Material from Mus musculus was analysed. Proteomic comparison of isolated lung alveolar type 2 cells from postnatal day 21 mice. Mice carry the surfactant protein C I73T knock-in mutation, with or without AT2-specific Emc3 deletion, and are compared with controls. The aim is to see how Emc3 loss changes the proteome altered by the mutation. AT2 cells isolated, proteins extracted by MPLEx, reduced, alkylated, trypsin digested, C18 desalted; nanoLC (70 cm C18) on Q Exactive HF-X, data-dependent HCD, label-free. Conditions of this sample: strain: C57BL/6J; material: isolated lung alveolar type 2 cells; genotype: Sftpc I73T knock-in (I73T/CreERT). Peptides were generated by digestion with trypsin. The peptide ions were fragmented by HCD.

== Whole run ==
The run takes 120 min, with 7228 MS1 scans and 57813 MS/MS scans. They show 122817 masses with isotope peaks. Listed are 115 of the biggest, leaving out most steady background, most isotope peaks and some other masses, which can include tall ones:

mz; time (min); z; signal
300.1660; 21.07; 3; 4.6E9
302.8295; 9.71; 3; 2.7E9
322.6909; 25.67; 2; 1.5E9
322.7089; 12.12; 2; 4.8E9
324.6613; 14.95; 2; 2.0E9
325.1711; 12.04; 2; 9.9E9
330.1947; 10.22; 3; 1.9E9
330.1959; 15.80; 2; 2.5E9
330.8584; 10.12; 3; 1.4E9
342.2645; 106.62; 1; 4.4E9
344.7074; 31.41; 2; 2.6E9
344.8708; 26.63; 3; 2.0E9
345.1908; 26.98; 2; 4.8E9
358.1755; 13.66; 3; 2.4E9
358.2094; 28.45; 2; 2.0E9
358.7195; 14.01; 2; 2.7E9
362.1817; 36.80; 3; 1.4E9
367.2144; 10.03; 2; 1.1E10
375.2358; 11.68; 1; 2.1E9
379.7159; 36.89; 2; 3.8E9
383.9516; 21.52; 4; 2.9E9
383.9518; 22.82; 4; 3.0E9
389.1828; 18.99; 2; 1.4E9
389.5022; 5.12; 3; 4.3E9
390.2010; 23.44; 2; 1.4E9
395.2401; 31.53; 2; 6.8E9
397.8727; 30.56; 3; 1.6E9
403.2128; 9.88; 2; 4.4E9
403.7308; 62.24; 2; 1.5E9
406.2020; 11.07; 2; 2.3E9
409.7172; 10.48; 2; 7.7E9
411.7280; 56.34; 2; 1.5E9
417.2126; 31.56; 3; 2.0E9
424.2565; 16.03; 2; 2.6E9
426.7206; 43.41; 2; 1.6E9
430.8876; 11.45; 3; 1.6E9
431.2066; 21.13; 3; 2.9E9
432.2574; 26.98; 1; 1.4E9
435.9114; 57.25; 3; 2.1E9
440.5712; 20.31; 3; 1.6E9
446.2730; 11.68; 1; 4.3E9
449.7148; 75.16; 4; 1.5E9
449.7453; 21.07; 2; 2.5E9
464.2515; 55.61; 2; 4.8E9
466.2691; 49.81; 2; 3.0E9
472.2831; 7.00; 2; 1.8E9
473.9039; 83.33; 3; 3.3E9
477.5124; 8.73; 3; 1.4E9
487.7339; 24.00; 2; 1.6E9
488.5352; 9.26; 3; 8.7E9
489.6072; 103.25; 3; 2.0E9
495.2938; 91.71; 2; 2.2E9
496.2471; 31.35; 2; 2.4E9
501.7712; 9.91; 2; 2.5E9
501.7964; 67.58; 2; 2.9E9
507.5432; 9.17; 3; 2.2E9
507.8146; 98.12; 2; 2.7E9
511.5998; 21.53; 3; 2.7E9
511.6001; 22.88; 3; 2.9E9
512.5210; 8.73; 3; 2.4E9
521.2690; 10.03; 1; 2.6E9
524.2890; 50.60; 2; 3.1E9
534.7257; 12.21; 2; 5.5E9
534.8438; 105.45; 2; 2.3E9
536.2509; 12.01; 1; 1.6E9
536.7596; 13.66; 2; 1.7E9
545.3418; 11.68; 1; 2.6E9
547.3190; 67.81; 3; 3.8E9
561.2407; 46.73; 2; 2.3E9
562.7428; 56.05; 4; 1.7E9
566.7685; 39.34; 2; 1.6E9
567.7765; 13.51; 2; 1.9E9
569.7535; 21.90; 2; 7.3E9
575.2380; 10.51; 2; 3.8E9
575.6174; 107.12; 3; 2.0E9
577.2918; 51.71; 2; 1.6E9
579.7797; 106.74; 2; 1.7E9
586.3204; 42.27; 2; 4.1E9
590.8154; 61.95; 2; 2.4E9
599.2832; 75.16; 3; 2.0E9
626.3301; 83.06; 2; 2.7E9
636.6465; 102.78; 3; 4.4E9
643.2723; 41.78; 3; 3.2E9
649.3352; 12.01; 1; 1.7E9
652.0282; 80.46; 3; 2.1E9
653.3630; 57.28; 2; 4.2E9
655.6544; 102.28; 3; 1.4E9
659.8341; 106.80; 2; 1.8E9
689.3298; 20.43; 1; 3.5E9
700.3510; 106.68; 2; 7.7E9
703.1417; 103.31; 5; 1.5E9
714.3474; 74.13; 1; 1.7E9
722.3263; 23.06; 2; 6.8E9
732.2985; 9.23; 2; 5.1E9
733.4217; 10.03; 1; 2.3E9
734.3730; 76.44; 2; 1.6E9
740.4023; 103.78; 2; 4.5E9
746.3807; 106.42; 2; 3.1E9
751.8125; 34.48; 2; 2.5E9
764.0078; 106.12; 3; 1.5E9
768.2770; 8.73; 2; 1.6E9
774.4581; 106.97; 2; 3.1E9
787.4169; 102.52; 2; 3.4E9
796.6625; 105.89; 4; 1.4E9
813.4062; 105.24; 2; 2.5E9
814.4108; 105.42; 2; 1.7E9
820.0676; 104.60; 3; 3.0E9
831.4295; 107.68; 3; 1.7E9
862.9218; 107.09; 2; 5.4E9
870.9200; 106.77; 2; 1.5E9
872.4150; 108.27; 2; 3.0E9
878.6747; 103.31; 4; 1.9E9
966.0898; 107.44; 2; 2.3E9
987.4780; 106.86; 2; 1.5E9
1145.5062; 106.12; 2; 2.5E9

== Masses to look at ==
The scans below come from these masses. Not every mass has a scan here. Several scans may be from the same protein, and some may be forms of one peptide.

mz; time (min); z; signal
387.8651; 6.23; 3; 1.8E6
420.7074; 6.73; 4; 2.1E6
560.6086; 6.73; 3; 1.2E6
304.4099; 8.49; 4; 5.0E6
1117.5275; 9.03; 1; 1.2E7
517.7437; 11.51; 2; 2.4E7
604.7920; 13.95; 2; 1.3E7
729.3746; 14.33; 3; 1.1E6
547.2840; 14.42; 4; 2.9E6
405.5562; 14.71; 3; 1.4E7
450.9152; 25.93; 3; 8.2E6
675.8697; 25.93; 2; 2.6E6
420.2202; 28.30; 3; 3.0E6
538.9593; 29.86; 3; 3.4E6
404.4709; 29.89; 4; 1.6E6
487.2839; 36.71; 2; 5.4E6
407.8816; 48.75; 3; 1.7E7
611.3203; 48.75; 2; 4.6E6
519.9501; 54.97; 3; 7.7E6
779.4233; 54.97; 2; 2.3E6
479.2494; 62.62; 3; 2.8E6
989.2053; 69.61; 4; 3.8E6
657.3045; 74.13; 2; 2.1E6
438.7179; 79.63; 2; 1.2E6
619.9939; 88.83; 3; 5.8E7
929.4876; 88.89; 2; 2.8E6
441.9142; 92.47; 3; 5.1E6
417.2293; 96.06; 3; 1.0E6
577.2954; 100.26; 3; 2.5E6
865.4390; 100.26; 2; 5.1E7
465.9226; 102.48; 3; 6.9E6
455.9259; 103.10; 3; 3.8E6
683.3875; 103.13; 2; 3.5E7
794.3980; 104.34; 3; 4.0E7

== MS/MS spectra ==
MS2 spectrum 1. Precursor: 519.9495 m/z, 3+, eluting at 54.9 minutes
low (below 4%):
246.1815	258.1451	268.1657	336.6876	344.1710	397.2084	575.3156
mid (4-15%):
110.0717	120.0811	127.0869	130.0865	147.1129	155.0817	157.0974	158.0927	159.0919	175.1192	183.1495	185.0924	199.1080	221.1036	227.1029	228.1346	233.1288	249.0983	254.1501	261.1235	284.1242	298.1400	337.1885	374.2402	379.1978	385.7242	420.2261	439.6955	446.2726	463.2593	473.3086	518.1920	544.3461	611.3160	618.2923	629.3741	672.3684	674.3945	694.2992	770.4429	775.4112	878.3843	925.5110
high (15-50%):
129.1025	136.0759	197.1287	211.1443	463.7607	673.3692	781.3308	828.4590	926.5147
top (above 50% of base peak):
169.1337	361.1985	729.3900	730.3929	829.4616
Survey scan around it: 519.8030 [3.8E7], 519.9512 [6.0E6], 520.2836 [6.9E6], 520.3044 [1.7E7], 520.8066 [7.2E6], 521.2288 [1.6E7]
Match: KC[Carbamidomethyl]VTELGPEAVGAVK, 0.90
What each peak is: 129.10 (y1-H2O) | 130.09 (y1-NH3) | 147.11 (y1) | 544.35 (y6) | 374.24 (y4) | 618.29 (b5) | 385.72 (y8^2) | 770.44 (y8) | 473.31 (y5) | 246.18 (y2)

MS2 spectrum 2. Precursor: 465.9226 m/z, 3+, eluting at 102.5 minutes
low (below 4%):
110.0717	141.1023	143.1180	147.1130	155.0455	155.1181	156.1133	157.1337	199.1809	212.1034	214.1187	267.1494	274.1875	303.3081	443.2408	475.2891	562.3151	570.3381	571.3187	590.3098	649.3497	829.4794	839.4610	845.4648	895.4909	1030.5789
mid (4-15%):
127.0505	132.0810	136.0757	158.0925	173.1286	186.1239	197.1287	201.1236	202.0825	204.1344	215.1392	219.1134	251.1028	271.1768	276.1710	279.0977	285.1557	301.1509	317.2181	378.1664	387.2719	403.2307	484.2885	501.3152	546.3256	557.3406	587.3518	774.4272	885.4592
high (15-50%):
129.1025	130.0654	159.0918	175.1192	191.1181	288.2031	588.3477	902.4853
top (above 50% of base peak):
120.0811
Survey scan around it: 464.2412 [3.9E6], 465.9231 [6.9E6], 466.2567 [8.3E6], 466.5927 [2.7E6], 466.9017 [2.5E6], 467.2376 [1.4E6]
Match: AFFKGAWSNVLR, 0.99
What each peak is: 120.08 (imm. F) | 191.12 (a2) | 175.12 (y1) | 902.49 (y8) | 159.09 (imm. W) | 588.35 (y5) | 288.20 (y2) | 501.32 (y4) | 387.27 (y3) | 276.17 (FK internal) | 774.43 (y6) | 219.11 (b2) | 158.09 (y1-NH3) | 186.12 (KG internal) | 484.29 (y4-NH3) | 202.08 (SN internal) | 885.46 (y8-NH3) | 271.18 (y2-NH3) | 301.15 (SNV internal) | 214.12 (NV internal) | 267.15 (b5-H2O^2) | 571.32 (y5-NH3) | 845.46 (y7) | 570.34 (y5-H2O) | 1030.58 (y9) | 443.24 (KGAW internal)

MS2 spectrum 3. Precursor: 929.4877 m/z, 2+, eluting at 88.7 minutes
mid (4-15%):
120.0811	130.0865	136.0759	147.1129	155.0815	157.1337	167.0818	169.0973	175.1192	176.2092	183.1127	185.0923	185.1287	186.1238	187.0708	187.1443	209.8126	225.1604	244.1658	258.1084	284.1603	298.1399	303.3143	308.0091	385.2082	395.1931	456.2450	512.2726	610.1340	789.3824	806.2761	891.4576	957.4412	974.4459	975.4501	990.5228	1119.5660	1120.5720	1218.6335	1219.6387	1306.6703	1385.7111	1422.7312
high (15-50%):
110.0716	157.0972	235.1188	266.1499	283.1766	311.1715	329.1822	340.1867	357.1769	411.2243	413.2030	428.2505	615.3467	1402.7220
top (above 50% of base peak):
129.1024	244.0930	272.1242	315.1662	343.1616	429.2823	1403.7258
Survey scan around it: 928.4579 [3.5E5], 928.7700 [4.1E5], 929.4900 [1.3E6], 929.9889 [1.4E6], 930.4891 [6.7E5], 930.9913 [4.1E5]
Match: VGDAIPSVEVFEGEPGKK, 0.99
What each peak is: 343.16 (b4) | 272.12 (b3) | 429.28 (y4) | 129.10 (a2) | 315.17 (a4) | 244.09 (GDA internal) | 1402.72 (y13) | 428.25 (a5) | 283.18 (PGK internal) | 357.18 (GDAI internal) | 413.20 (PSVE internal) | 615.35 (y6) | 157.10 (b2) | 266.15 (PSV-H2O internal) | 512.27 (PSVEV internal) | 1120.57 (y10 iso1) | 284.16 (PSV internal) | 891.46 (y8) | 147.11 (y1) | 1119.57 (y10) | 120.08 (imm. F) | 990.52 (y9) | 456.25 (b5) | 1218.63 (y11) | 130.09 (y1-NH3)

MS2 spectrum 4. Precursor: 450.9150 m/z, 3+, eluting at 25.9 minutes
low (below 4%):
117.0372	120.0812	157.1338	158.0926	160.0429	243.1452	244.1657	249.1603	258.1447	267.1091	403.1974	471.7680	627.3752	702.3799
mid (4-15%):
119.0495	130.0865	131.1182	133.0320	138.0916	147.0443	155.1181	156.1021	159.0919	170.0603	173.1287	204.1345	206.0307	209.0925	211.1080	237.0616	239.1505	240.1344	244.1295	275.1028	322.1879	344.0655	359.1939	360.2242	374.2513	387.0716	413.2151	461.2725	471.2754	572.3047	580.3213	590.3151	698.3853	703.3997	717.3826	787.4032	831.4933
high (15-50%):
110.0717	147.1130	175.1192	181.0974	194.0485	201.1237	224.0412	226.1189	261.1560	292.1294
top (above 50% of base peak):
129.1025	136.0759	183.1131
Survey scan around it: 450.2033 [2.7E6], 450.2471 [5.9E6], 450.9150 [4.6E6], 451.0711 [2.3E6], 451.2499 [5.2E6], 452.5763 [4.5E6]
Match: EVYQKIETVNK, 0.99
What each peak is: 136.08 (imm. Y) | 129.10 (y1-H2O) | 261.16 (y2) | 201.12 (a2) | 147.11 (y1) | 703.40 (y6) | 590.32 (y5) | 130.09 (y1-NH3) | 461.27 (y4) | 244.13 (y2-NH3) | 831.49 (y7) | 572.30 (y5-H2O) | 360.22 (y3) | 211.11 (b2-H2O) | 471.28 (y8-H2O^2) | 471.77 (y8-NH3^2) | 243.15 (y2-H2O)

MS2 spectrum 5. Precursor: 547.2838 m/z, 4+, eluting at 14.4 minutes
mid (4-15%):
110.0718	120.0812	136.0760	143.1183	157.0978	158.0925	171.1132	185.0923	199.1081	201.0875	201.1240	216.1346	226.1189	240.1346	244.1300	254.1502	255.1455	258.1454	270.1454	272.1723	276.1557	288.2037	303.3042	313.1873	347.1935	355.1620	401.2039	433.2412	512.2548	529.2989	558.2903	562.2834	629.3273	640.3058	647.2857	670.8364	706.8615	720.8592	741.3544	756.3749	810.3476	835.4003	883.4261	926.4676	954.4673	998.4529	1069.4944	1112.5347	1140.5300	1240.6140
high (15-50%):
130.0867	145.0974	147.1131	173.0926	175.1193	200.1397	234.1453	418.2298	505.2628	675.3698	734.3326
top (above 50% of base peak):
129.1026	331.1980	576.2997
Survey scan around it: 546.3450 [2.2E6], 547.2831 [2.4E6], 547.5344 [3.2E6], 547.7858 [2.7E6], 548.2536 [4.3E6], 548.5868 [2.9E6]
Match: TAAKGEATAERPGEAAVASSPSK, 0.99
What each peak is: 129.10 (y1-H2O) | 331.20 (y3) | 576.30 (y6) | 505.26 (y5) | 147.11 (y1) | 234.15 (y2) | 145.10 (a2) | 173.09 (b2) | 418.23 (y4) | 200.14 (AK internal) | 130.09 (y1-NH3) | 675.37 (y7) | 558.29 (b6) | 201.09 (EA internal) | 185.09 (SP internal) | 313.19 (y3-H2O) | 244.13 (b3) | 258.15 (VAS internal) | 240.13 (VAS-H2O internal) | 720.86 (b15^2) | 216.13 (a3) | 143.12 (AV-CO internal) | 756.37 (b16^2) | 629.33 (b7) | 171.11 (AV internal) | 226.12 (b3-H2O) | 355.16 (PGEA internal) | 157.10 (y3-H2O^2)

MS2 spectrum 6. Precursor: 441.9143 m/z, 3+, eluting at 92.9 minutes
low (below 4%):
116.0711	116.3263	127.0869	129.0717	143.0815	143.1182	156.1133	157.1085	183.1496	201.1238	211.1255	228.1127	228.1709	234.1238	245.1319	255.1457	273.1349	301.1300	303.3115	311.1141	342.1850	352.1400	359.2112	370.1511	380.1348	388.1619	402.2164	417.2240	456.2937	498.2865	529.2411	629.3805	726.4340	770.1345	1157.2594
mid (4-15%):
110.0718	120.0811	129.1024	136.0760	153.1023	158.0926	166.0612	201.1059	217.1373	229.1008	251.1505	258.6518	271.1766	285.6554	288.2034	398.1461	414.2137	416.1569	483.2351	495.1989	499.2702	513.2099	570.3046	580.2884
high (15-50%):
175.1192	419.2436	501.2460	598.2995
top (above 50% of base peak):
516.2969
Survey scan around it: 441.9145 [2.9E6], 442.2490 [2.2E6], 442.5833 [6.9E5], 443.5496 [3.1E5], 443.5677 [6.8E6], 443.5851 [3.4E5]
Match: IHYSPPLPMLR, 0.99
What each peak is: 516.30 (y4) | 501.25 (b4) | 175.12 (y1) | 419.24 (y3) | 598.30 (b5) | 251.15 (b2) | 229.10 (PM internal) | 110.07 (imm. H) | 201.11 (PM-CO internal) | 483.24 (b4-H2O) | 414.21 (b3) | 499.27 (y4-NH3) | 288.20 (y2) | 158.09 (y1-NH3) | 271.18 (y2-NH3) | 136.08 (imm. Y) | 258.65 (y4^2) | 217.14 (ML-CO internal) | 580.29 (b5-H2O) | 570.30 (a5) | 301.13 (HY internal) | 245.13 (ML internal) | 402.22 (y3-NH3) | 388.16 (HYS internal) | 498.29 (y4-H2O) | 342.19 (LPM internal) | 726.43 (y6) | 629.38 (y5) | 370.15 (HYS-H2O internal) | 273.13 (HY-CO internal) | 157.11 (y1-H2O)

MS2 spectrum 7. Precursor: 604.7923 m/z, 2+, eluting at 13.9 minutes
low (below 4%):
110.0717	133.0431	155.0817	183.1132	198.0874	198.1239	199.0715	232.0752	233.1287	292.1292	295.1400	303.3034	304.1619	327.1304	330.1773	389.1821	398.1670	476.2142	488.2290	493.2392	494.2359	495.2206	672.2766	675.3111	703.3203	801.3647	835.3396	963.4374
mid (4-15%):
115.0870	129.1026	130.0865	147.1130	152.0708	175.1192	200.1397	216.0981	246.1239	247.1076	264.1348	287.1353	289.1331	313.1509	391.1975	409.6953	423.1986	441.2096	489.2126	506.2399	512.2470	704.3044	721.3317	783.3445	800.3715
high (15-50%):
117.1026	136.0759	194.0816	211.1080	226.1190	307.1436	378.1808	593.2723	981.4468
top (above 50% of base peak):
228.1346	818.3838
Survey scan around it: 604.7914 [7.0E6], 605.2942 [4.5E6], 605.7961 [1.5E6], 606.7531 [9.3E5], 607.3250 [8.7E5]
Match: VQYPQSQAC[Carbamidomethyl]K, 0.99
What each peak is: 228.13 (b2) | 818.38 (y7) | 211.11 (b2-NH3) | 593.27 (y5) | 981.45 (y8) | 226.12 (PQ internal) | 307.14 (y2) | 136.08 (imm. Y) | 378.18 (y3) | 441.21 (PQSQ internal) | 512.25 (PQSQA internal) | 129.10 (y1-H2O) | 704.30 (y6-NH3) | 147.11 (y1) | 721.33 (y6) | 409.70 (y7^2) | 313.15 (PQS internal) | 287.14 (SQA internal) | 506.24 (y4) | 216.10 (QS internal) | 489.21 (y4-NH3) | 264.13 (QY-CO internal) | 391.20 (b3) | 130.09 (y1-NH3) | 200.14 (a2) | 289.13 (y2-H2O) | 800.37 (y7-H2O) | 198.12 (PQ-CO internal) | 672.28 (PQSQAC[Carbamidomethyl] internal) | 232.08 (AC[Carbamidomethyl] internal) | 133.04 (imm. C(cam)) | 389.18 (QYP internal) | 198.09 (QS-H2O internal) | 703.32 (y6-H2O) | 488.23 (y4-H2O) | 801.36 (y7-NH3) | 292.13 (QY internal) | 963.44 (y8-H2O) | 295.14 (PQS-H2O internal) | 476.21 (YPQS internal)

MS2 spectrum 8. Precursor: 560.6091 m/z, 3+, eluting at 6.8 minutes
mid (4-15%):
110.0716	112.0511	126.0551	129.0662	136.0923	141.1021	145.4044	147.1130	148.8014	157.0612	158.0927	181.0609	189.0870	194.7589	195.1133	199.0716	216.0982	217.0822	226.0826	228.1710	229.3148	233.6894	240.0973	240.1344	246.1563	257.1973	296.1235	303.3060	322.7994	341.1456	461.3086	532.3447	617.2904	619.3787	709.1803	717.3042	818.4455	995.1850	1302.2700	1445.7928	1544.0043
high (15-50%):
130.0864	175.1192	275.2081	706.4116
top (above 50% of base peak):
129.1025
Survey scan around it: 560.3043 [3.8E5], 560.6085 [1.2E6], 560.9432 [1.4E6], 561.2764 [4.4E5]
Match: NEKSEEEQSSASVKK, 0.99
What each peak is: 129.10 (y1-H2O) | 706.41 (y7) | 130.09 (y1-NH3) | 275.21 (y2) | 619.38 (y6) | 216.10 (a2) | 257.20 (y2-H2O) | 147.11 (y1) | 461.31 (y4) | 532.34 (y5) | 717.30 (b6) | 226.08 (b2-H2O)

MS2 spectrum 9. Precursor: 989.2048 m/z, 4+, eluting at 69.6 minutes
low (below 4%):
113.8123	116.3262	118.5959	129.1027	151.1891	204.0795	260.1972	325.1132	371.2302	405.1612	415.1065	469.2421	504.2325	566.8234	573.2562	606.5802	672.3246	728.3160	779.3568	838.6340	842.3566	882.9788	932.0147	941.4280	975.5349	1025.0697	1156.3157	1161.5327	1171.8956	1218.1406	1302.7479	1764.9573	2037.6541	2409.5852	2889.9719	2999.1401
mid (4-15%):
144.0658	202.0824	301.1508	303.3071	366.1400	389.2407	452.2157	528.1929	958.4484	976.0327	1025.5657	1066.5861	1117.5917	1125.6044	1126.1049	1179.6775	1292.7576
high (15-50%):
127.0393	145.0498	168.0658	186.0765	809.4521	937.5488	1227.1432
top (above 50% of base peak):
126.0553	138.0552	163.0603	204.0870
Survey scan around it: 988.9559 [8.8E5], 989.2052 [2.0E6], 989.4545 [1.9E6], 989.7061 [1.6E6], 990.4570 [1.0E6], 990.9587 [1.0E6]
Match: SN[Glycan:HexNAc2Hex8]VSVEENVILEKPSHVELK as its M+1 isotope, 0.90
What each peak is: 204.09 (oxonium HexNAc) | 138.06 (oxonium HexNAc fragment) | 168.07 (oxonium HexNAc-2H2O) | 186.08 (oxonium HexNAc-H2O) | 1227.14 (Y1^2) | 809.45 (y7) | 937.55 (y8) | 366.14 (oxonium HexHexNAc) | 1126.10 (Y0^2 iso1) | 301.15 (b3) | 1179.68 (y10) | 1066.59 (y9) | 144.07 (oxonium HexNAc fragment) | 976.03 (y17^2 iso1) | 202.08 (b2) | 958.45 (b9) | 1025.57 (y18^2 iso1) | 1292.76 (y11) | 389.24 (y3) | 1125.60 (Y0^2) | 528.19 (oxonium Hex2HexNAc) | 975.53 (y17^2) | 469.24 (b5-H2O) | 941.43 (b9-NH3) | 371.23 (y3-H2O) | 129.10 (y1-H2O) | 1025.07 (y18^2) | 932.01 (y16^2) | 842.36 (b8-NH3) | 260.20 (y2) | 728.32 (b7-NH3)

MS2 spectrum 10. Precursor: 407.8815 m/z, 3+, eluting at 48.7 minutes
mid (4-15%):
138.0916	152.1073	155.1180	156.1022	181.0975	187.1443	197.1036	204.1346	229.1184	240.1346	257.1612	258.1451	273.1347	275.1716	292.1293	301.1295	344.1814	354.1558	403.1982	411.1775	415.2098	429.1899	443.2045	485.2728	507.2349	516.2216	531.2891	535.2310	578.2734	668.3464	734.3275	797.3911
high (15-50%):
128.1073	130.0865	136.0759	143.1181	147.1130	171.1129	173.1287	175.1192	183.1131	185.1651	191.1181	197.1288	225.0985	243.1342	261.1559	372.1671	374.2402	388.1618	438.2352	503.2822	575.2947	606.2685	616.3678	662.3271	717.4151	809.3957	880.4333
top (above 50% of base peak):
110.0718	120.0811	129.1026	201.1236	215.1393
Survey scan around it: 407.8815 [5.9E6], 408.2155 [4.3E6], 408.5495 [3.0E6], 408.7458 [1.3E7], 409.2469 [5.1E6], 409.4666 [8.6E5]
Match: LEVAFSHYQK, 0.99
What each peak is: 120.08 (imm. F) | 215.14 (a2) | 110.07 (imm. H) | 129.10 (y1-H2O) | 243.13 (b2) | 662.33 (y5) | 147.11 (y1) | 136.08 (imm. Y) | 438.24 (y3) | 130.09 (y1-NH3) | 880.43 (y7) | 372.17 (FSH internal) | 388.16 (SHY internal) | 575.29 (y4) | 809.40 (y6) | 258.15 (y2-NH3) | 443.20 (AFSH internal) | 138.09 (y2^2) | 275.17 (y2) | 354.16 (FSH-H2O internal) | 535.23 (FSHY internal) | 257.16 (y2-H2O) | 516.22 (SHYQ internal) | 429.19 (HYQ internal)

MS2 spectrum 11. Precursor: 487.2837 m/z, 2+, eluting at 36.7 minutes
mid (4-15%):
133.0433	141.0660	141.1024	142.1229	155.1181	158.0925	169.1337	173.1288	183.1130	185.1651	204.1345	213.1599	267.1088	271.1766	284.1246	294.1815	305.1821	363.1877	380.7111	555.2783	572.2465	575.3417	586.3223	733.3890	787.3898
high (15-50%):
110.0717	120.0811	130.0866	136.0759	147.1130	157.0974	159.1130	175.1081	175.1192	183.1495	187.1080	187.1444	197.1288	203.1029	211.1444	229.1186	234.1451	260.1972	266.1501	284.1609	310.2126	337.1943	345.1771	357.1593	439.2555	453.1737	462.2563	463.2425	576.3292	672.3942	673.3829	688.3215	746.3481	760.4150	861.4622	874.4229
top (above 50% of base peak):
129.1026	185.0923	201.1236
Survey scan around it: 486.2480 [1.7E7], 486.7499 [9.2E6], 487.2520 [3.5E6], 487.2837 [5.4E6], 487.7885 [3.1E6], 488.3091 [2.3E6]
Match: TTVPIVESK, 0.99
What each peak is: 129.10 (y1-H2O) | 185.09 (b2-H2O) | 130.09 (y1-NH3) | 672.39 (y6) | 147.11 (y1) | 234.15 (y2) | 462.26 (y4) | 310.21 (VPI internal) | 175.11 (a2) | 203.10 (b2) | 439.26 (PIVE internal) | 284.16 (b3-H2O) | 345.18 (y3-H2O) | 363.19 (y3) | 575.34 (y5)

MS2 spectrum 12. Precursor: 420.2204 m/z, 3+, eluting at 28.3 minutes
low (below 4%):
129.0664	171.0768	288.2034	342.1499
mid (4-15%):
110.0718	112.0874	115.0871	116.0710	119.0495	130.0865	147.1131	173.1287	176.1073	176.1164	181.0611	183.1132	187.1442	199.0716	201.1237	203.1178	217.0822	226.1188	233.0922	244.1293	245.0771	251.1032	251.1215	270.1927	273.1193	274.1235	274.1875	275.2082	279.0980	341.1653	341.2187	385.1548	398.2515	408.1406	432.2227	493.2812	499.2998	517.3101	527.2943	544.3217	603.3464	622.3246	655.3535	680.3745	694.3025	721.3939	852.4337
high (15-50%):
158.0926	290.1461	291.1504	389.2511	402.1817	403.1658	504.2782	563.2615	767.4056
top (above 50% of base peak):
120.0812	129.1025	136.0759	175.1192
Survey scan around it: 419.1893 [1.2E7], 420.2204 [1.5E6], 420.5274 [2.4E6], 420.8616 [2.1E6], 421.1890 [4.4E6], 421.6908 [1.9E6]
Match: FTDKSYQTLR, 0.99
What each peak is: 175.12 (y1) | 120.08 (imm. F) | 136.08 (imm. Y) | 767.41 (y6) | 158.09 (y1-NH3) | 389.25 (y3) | 290.15 (b5^2) | 217.08 (TD internal) | 680.37 (y5) | 270.19 (y2-H2O) | 499.30 (y4-H2O) | 517.31 (y4) | 112.09 (imm. R-NH3) | 199.07 (TD-H2O internal) | 233.09 (SY-H2O internal) | 251.10 (SY internal) | 244.13 (DK internal) | 288.20 (y2)
Probable second peptide in the scan: YDEMVESMKK/3 at m/z 420.53, with 147.11 (y1) | 275.21 (y2) | 279.10 (b2) | 408.14 (b3) | 493.28 (y4) | 622.32 (y5) | 721.39 (y6) | 852.43 (y7)

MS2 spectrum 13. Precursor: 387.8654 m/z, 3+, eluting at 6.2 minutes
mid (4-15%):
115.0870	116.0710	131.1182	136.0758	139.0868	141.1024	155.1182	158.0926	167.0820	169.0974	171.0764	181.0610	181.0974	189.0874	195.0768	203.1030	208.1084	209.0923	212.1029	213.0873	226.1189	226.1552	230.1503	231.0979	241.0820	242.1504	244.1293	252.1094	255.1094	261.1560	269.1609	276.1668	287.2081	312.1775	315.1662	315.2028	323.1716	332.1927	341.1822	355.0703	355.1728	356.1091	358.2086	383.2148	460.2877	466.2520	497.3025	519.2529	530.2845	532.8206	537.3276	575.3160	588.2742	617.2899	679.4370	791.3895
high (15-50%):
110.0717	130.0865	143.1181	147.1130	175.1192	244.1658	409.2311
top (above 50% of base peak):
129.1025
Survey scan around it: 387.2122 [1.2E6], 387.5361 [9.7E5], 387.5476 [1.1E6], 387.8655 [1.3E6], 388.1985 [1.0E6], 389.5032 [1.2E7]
Match: LQEDTDKANK, 0.90
What each peak is: 129.10 (y1-H2O) | 147.11 (y1) | 130.09 (y1-NH3) | 332.19 (y3) | 261.16 (y2) | 244.13 (y2-NH3) | 575.32 (y5) | 460.29 (y4) | 242.15 (b2) | 315.17 (y3-NH3) | 791.39 (y7)

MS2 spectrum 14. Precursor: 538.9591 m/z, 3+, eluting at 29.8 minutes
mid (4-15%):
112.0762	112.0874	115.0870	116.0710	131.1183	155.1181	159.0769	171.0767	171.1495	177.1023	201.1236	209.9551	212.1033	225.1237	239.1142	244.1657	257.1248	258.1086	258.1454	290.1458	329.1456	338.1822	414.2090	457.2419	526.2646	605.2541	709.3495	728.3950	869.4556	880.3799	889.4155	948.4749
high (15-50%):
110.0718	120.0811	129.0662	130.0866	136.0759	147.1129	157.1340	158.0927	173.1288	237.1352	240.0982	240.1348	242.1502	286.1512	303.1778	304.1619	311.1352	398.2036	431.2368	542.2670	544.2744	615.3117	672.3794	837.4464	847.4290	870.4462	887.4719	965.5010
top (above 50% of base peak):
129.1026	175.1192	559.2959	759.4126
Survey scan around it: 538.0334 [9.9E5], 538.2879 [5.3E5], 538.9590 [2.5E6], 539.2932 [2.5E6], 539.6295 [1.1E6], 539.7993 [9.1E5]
Match: ASKEQALQSLQQQR, 0.99
What each peak is: 759.41 (y6) | 559.30 (y4) | 175.12 (y1) | 615.31 (b6) | 887.47 (y7) | 431.24 (y3) | 240.10 (EQ-H2O internal) | 870.45 (y7-NH3) | 542.27 (y4-NH3) | 303.18 (y2) | 672.38 (y5) | 242.15 (LQ internal) | 158.09 (y1-NH3) | 173.13 (SL-CO internal) | 311.14 (EQA-H2O internal) | 544.27 (b5) | 240.13 (KE-H2O internal) | 286.15 (y2-NH3) | 398.20 (b4-H2O) | 728.40 (b7) | 258.15 (KE internal) | 112.09 (imm. R-NH3) | 414.21 (y3-NH3) | 329.15 (EQA internal) | 258.11 (EQ internal) | 457.24 (KEQA internal) | 257.12 (QQ internal) | 869.46 (y7-H2O) | 201.12 (SL internal) | 159.08 (b2) | 526.26 (b5-H2O)

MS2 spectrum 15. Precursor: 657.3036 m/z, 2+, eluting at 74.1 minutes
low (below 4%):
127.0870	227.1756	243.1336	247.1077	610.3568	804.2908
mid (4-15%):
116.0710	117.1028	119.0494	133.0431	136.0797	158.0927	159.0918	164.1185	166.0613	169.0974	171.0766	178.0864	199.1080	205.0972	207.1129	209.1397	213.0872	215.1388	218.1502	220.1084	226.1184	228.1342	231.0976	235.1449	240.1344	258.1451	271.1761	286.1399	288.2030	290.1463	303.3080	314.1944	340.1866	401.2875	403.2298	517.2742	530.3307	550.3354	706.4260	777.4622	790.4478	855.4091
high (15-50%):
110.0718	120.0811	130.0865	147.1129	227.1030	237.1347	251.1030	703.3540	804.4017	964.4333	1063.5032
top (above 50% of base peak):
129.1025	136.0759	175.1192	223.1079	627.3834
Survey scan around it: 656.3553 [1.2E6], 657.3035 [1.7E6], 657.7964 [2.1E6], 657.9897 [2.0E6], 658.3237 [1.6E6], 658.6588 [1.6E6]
Match: SYVC[Carbamidomethyl]TWNLDR, 0.99
What each peak is: 223.11 (a2) | 136.08 (imm. Y) | 175.12 (y1) | 251.10 (b2) | 964.43 (y7) | 804.40 (y6) | 1063.50 (y8) | 703.35 (y5) | 133.04 (imm. C(cam)) | 517.27 (y4) | 158.09 (y1-NH3) | 159.09 (imm. W) | 403.23 (y3) | 290.15 (y2) | 228.13 (NL internal)

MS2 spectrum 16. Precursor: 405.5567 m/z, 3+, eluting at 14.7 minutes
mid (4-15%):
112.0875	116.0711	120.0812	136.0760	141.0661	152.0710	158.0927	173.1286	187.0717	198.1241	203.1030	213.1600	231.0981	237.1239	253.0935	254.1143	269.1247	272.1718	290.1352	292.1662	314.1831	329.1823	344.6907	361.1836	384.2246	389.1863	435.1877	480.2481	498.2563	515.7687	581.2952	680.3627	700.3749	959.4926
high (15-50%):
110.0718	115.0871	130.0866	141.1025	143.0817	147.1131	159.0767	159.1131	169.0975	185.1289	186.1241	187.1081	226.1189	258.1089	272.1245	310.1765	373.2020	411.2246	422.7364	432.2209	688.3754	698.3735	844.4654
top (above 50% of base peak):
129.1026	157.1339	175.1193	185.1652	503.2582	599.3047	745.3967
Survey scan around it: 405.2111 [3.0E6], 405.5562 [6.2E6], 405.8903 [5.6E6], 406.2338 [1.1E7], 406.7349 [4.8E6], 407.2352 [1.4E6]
Match: LAADVGK[Carbamidomethyl]AGAER, 0.75
What each peak is: 503.26 (y5) | 745.40 (y7) | 175.12 (y1) | 157.13 (a2) | 432.22 (y4) | 258.11 (AAD internal) | 185.13 (b2) | 688.38 (y6) | 844.47 (y8) | 373.20 (y7^2) | 272.12 (DVG internal) | 422.74 (y8^2) | 959.49 (y9) | 158.09 (y1-NH3) | 344.69 (y6^2) | 515.77 (y10^2) | 480.25 (y9^2) | 112.09 (imm. R-NH3) | 314.18 (GK[Carbamidomethyl]A internal)

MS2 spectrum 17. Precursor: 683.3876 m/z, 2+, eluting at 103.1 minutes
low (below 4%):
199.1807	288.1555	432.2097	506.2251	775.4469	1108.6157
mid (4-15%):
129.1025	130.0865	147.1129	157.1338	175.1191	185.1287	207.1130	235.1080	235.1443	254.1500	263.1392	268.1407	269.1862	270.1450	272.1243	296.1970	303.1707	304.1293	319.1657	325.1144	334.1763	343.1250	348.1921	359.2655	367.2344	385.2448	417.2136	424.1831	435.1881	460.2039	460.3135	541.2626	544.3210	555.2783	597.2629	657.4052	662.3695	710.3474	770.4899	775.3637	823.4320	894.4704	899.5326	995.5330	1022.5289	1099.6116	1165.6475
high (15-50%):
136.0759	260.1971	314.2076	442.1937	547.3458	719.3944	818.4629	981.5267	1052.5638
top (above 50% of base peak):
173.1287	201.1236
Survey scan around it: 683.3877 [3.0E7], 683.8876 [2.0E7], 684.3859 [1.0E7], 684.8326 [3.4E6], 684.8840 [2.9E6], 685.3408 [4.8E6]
Match: SLIAYVGDSTVLK, 0.99
What each peak is: 173.13 (a2) | 201.12 (b2) | 719.39 (y7) | 314.21 (b3) | 136.08 (imm. Y) | 818.46 (y8) | 1052.56 (y10) | 981.53 (y9) | 547.35 (y5) | 260.20 (y2) | 385.24 (b4) | 235.14 (YV-CO internal) | 235.11 (AY internal) | 359.27 (y3) | 185.13 (IA internal) | 147.11 (y1) | 207.11 (AY-CO internal) | 270.15 (STV-H2O internal) | 157.13 (IA-CO internal) | 129.10 (y1-H2O) | 296.20 (b3-H2O) | 272.12 (VGD internal) | 348.19 (IAY internal) | 662.37 (y6) | 367.23 (b4-H2O) | 460.31 (y4) | 435.19 (YVGD internal) | 130.09 (y1-NH3) | 263.14 (YV internal) | 1165.65 (y11) | 334.18 (AYV internal) | 288.16 (STV internal)

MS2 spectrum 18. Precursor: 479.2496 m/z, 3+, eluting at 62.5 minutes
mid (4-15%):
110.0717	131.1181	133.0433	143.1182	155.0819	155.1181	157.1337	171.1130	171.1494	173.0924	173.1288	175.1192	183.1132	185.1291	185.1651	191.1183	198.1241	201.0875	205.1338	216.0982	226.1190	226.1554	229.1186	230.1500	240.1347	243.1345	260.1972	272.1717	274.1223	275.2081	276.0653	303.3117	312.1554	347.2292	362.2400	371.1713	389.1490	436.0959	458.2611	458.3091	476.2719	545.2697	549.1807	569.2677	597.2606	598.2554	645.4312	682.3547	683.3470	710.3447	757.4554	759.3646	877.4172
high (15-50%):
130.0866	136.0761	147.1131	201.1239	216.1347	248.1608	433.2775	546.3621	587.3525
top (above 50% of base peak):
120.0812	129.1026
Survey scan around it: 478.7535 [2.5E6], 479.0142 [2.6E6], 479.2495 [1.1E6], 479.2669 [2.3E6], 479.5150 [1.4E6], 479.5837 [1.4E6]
Match: IC[Carbamidomethyl]C[Carbamidomethyl]DLEVLASKK, 0.99
What each peak is: 129.10 (y1-H2O) | 147.11 (y1) | 130.09 (y1-NH3) | 546.36 (y5) | 433.28 (y4) | 549.18 (b4) | 436.10 (C[Carbamidomethyl]C[Carbamidomethyl]D internal) | 274.12 (b2) | 362.24 (y3) | 133.04 (imm. C(cam)) | 389.15 (C[Carbamidomethyl]DL internal) | 645.43 (y6) | 275.21 (y2)

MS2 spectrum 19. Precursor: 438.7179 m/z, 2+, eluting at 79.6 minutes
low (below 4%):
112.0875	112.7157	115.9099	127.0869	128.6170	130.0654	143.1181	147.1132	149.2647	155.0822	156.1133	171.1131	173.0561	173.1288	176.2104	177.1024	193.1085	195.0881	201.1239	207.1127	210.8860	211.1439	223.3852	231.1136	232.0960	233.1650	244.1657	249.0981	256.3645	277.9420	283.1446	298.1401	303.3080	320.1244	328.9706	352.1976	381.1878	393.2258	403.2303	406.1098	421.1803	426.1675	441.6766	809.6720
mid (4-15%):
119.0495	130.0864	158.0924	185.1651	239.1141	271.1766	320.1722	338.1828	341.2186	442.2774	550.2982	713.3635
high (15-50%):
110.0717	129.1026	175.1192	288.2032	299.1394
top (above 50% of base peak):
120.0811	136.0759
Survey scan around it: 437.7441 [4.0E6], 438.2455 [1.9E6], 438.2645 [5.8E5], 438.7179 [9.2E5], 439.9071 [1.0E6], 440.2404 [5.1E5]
Match: none found

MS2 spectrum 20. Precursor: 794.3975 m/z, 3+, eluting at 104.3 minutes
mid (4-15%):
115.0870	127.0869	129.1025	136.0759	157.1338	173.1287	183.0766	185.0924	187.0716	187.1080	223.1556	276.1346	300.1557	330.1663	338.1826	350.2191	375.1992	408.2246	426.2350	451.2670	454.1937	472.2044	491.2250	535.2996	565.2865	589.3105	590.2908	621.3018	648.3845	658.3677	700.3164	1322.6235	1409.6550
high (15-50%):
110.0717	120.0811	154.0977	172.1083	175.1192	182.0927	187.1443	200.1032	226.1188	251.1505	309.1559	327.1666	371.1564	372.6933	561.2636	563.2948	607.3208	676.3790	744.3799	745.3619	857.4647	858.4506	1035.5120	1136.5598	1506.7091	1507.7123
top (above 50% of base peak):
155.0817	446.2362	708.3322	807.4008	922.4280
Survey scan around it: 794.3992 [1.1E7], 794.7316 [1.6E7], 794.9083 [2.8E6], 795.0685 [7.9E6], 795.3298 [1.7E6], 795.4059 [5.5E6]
Match: QAPQTVHLPSGETLDVFDAAER, 0.99
What each peak is: 446.24 (y4) | 922.43 (y8) | 708.33 (y6) | 807.40 (y7) | 172.11 (a2) | 1507.71 (y14 iso1) | 563.29 (PQTVH internal) | 1506.71 (y14) | 561.26 (y5) | 676.38 (PQTVHL internal) | 175.12 (y1) | 110.07 (imm. H) | 226.12 (PQ internal) | 120.08 (imm. F) | 1035.51 (y9) | 182.09 (b2-H2O) | 745.36 (b7-NH3) | 858.45 (b8-NH3) | 200.10 (b2) | 1136.56 (y10) | 327.17 (PQT internal) | 309.16 (PQT-H2O internal) | 744.38 (b7-H2O) | 607.32 (b6-H2O) | 251.15 (HL internal) | 372.69 (b7-H2O^2) | 371.16 (PSGE internal) | 857.46 (b8-H2O) | 223.16 (HL-CO internal) | 338.18 (TVH internal) | 426.24 (PQTV internal) | 187.07 (GE internal) | 375.20 (y3) | 330.17 (TLD internal) | 451.27 (TVHL internal) | 350.22 (VHL internal) | 1322.62 (y12) | 185.09 (PS internal) | 1409.66 (y13) | 472.20 (PSGET internal) | 183.08 (b2-NH3)

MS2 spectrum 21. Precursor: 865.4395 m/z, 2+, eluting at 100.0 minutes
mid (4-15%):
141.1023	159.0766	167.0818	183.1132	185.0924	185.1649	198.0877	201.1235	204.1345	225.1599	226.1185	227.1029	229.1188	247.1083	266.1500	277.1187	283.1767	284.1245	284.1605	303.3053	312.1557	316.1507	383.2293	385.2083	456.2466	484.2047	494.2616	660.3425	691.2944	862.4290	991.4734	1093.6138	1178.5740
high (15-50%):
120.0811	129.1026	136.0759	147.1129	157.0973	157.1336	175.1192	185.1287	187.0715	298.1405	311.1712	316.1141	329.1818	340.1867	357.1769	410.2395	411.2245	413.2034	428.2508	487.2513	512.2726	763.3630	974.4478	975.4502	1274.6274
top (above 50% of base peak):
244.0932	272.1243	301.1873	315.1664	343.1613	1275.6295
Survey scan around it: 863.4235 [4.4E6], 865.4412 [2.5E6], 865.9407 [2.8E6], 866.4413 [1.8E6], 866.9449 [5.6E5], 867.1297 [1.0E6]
Relative to scan 3, the neutral mass is about 128.10 Da lighter. The peaks in common include that scan's b2, b3, b4, b5 and y1. Moved by the same mass: that scan's y4 to 301.19 (y3 here), y6 to 487.25 (y5 here), y8 to 763.36 (y7 here), y9 to 862.43 (y8 here), y10 to 991.47 (y9 here).
Match: VGDAIPSVEVFEGEPGK, 0.99
What each peak is: 343.16 (b4) | 272.12 (b3) | 301.19 (y3) | 315.17 (a4) | 244.09 (GDA internal) | 428.25 (a5) | 413.20 (y4-NH3) | 1274.63 (y12) | 357.18 (GDAI internal) | 129.10 (a2) | 512.27 (PSVEV internal) | 298.14 (SVE-H2O internal) | 487.25 (y5) | 763.36 (y7) | 316.11 (EGE internal) | 157.10 (b2) | 147.11 (y1) | 120.08 (imm. F) | 974.45 (y9-NH3) | 284.16 (y3-NH3) | 204.13 (y2) | 456.25 (b5) | 862.43 (y8) | 283.18 (y3-H2O) | 316.15 (SVE internal) | 991.47 (y9) | 284.12 (GEP internal)

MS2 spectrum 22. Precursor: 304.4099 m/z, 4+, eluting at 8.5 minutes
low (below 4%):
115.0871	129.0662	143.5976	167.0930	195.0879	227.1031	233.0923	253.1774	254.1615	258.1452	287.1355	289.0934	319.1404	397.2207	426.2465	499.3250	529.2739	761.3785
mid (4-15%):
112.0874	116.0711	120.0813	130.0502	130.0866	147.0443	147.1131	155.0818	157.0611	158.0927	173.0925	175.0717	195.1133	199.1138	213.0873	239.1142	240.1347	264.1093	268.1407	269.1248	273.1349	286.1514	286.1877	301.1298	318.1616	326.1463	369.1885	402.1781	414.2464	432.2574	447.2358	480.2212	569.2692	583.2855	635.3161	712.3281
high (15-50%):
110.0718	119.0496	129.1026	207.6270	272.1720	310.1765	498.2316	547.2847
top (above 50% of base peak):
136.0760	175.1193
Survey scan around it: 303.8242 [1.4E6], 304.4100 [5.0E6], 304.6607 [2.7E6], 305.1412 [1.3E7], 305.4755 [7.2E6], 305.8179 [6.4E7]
Match: AERPDVDEKR, 0.99
What each peak is: 175.12 (y1) | 498.23 (ERPD internal) | 207.63 (y3-H2O^2) | 547.28 (y4) | 432.26 (y3) | 569.27 (b5) | 286.19 (y2-NH3) | 369.19 (RPD internal) | 158.09 (y1-NH3) | 112.09 (imm. R-NH3) | 173.09 (a2) | 414.25 (y3-H2O) | 143.60 (y2-NH3^2) | 761.38 (y6) | 529.27 (y4-H2O)

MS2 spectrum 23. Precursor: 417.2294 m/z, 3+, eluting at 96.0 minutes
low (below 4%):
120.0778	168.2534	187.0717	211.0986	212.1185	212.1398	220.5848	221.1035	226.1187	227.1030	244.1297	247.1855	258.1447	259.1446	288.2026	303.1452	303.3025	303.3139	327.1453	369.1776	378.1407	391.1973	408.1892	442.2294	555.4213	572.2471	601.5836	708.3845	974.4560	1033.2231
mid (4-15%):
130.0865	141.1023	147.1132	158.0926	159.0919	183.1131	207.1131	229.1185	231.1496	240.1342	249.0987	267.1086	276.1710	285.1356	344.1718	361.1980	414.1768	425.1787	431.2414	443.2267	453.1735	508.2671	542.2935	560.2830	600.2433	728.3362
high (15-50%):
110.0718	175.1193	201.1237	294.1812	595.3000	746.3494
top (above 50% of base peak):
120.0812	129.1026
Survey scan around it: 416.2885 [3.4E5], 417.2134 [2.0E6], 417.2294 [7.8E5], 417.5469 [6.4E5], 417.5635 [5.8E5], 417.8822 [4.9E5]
Match: KEQGVLSFWR, 0.99
What each peak is: 120.08 (imm. F) | 595.30 (y4) | 175.12 (y1) | 159.09 (imm. W) | 508.27 (y3) | 542.29 (b5) | 361.20 (y2) | 344.17 (y2-NH3) | 158.09 (y1-NH3) | 240.13 (b2-H2O) | 443.23 (b4) | 708.38 (y5) | 258.14 (b2) | 369.18 (b3-NH3)

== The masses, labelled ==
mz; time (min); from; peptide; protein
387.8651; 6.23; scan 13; LQEDTDKANK; Tpr
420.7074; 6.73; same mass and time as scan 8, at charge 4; NEKSEEEQSSASVKK; Hnrnpc
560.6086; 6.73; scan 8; NEKSEEEQSSASVKK; Hnrnpc
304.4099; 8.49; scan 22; AERPDVDEKR; Dync1h1
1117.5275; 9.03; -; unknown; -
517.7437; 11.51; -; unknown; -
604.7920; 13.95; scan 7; VQYPQSQAC[Carbamidomethyl]K; Dync1h1
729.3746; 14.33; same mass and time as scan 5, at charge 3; TAAKGEATAERPGEAAVASSPSK; Marcks
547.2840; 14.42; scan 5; TAAKGEATAERPGEAAVASSPSK; Marcks
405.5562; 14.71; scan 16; LAADVGK[Carbamidomethyl]AGAER (uncertain); Slc25a5, if the peptide is right
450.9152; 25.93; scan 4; EVYQKIETVNK; Aco1
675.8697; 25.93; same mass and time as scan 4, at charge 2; EVYQKIETVNK; Aco1
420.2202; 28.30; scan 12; FTDKSYQTLR; Gpx8
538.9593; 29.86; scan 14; ASKEQALQSLQQQR; Eea1
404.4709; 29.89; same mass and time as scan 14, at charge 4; ASKEQALQSLQQQR; Eea1
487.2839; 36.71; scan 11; TTVPIVESK; Thoc2
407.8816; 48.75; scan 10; LEVAFSHYQK; Sftpd
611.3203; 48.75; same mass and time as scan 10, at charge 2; LEVAFSHYQK; Sftpd
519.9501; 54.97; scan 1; KC[Carbamidomethyl]VTELGPEAVGAVK; Scgb3a1
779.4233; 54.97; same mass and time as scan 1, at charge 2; KC[Carbamidomethyl]VTELGPEAVGAVK; Scgb3a1
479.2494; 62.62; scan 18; IC[Carbamidomethyl]C[Carbamidomethyl]DLEVLASKK; Pccb
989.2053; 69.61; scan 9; SN[Glycan:HexNAc2Hex8]VSVEENVILEKPSHVELK as its M+1 isotope; Emb
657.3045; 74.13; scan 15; SYVC[Carbamidomethyl]TWNLDR; Dync2i2
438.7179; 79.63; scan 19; unknown; -
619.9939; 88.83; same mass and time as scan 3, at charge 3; VGDAIPSVEVFEGEPGKK; Prdx5
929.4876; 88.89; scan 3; VGDAIPSVEVFEGEPGKK; Prdx5
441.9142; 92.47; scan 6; IHYSPPLPMLR; Maob
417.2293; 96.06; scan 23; KEQGVLSFWR; Slc25a5
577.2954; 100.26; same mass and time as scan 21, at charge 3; VGDAIPSVEVFEGEPGK; Prdx5
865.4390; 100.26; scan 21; VGDAIPSVEVFEGEPGK; Prdx5
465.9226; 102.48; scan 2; AFFKGAWSNVLR; Slc25a5 (or a close relative)
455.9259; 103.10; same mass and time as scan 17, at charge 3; SLIAYVGDSTVLK; Emb
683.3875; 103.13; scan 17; SLIAYVGDSTVLK; Emb
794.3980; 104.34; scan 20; QAPQTVHLPSGETLDVFDAAER; Aco1

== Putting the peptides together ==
- Scans 2 and 23: 2 peptides of ADP/ATP translocase 2 (Slc25a5, P51881). These scans cover residues 63-72 and 269-280 of its 298 residues. 1 of the peptides could also come from a close relative. Scan 16 may belong here too.
- Scans 3 and 21: 2 peptides of Peroxiredoxin-5, mitochondrial (Prdx5, P99029). These scans cover residues 54-71 of its 210 residues.
- Scans 4 and 20: 2 peptides of Cytoplasmic aconitate hydratase (Aco1, P28271). These scans cover residues 611-621 and 737-758 of its 889 residues.
- Scans 7 and 22: 2 peptides of Cytoplasmic dynein 1 heavy chain 1 (Dync1h1, Q9JHU4). These scans cover residues 623-632 and 3717-3726 of its 4644 residues.
- Scans 9 and 17: 2 peptides of Embigin (Emb, P21995). These scans cover residues 69-88 and 169-181 of its 330 residues.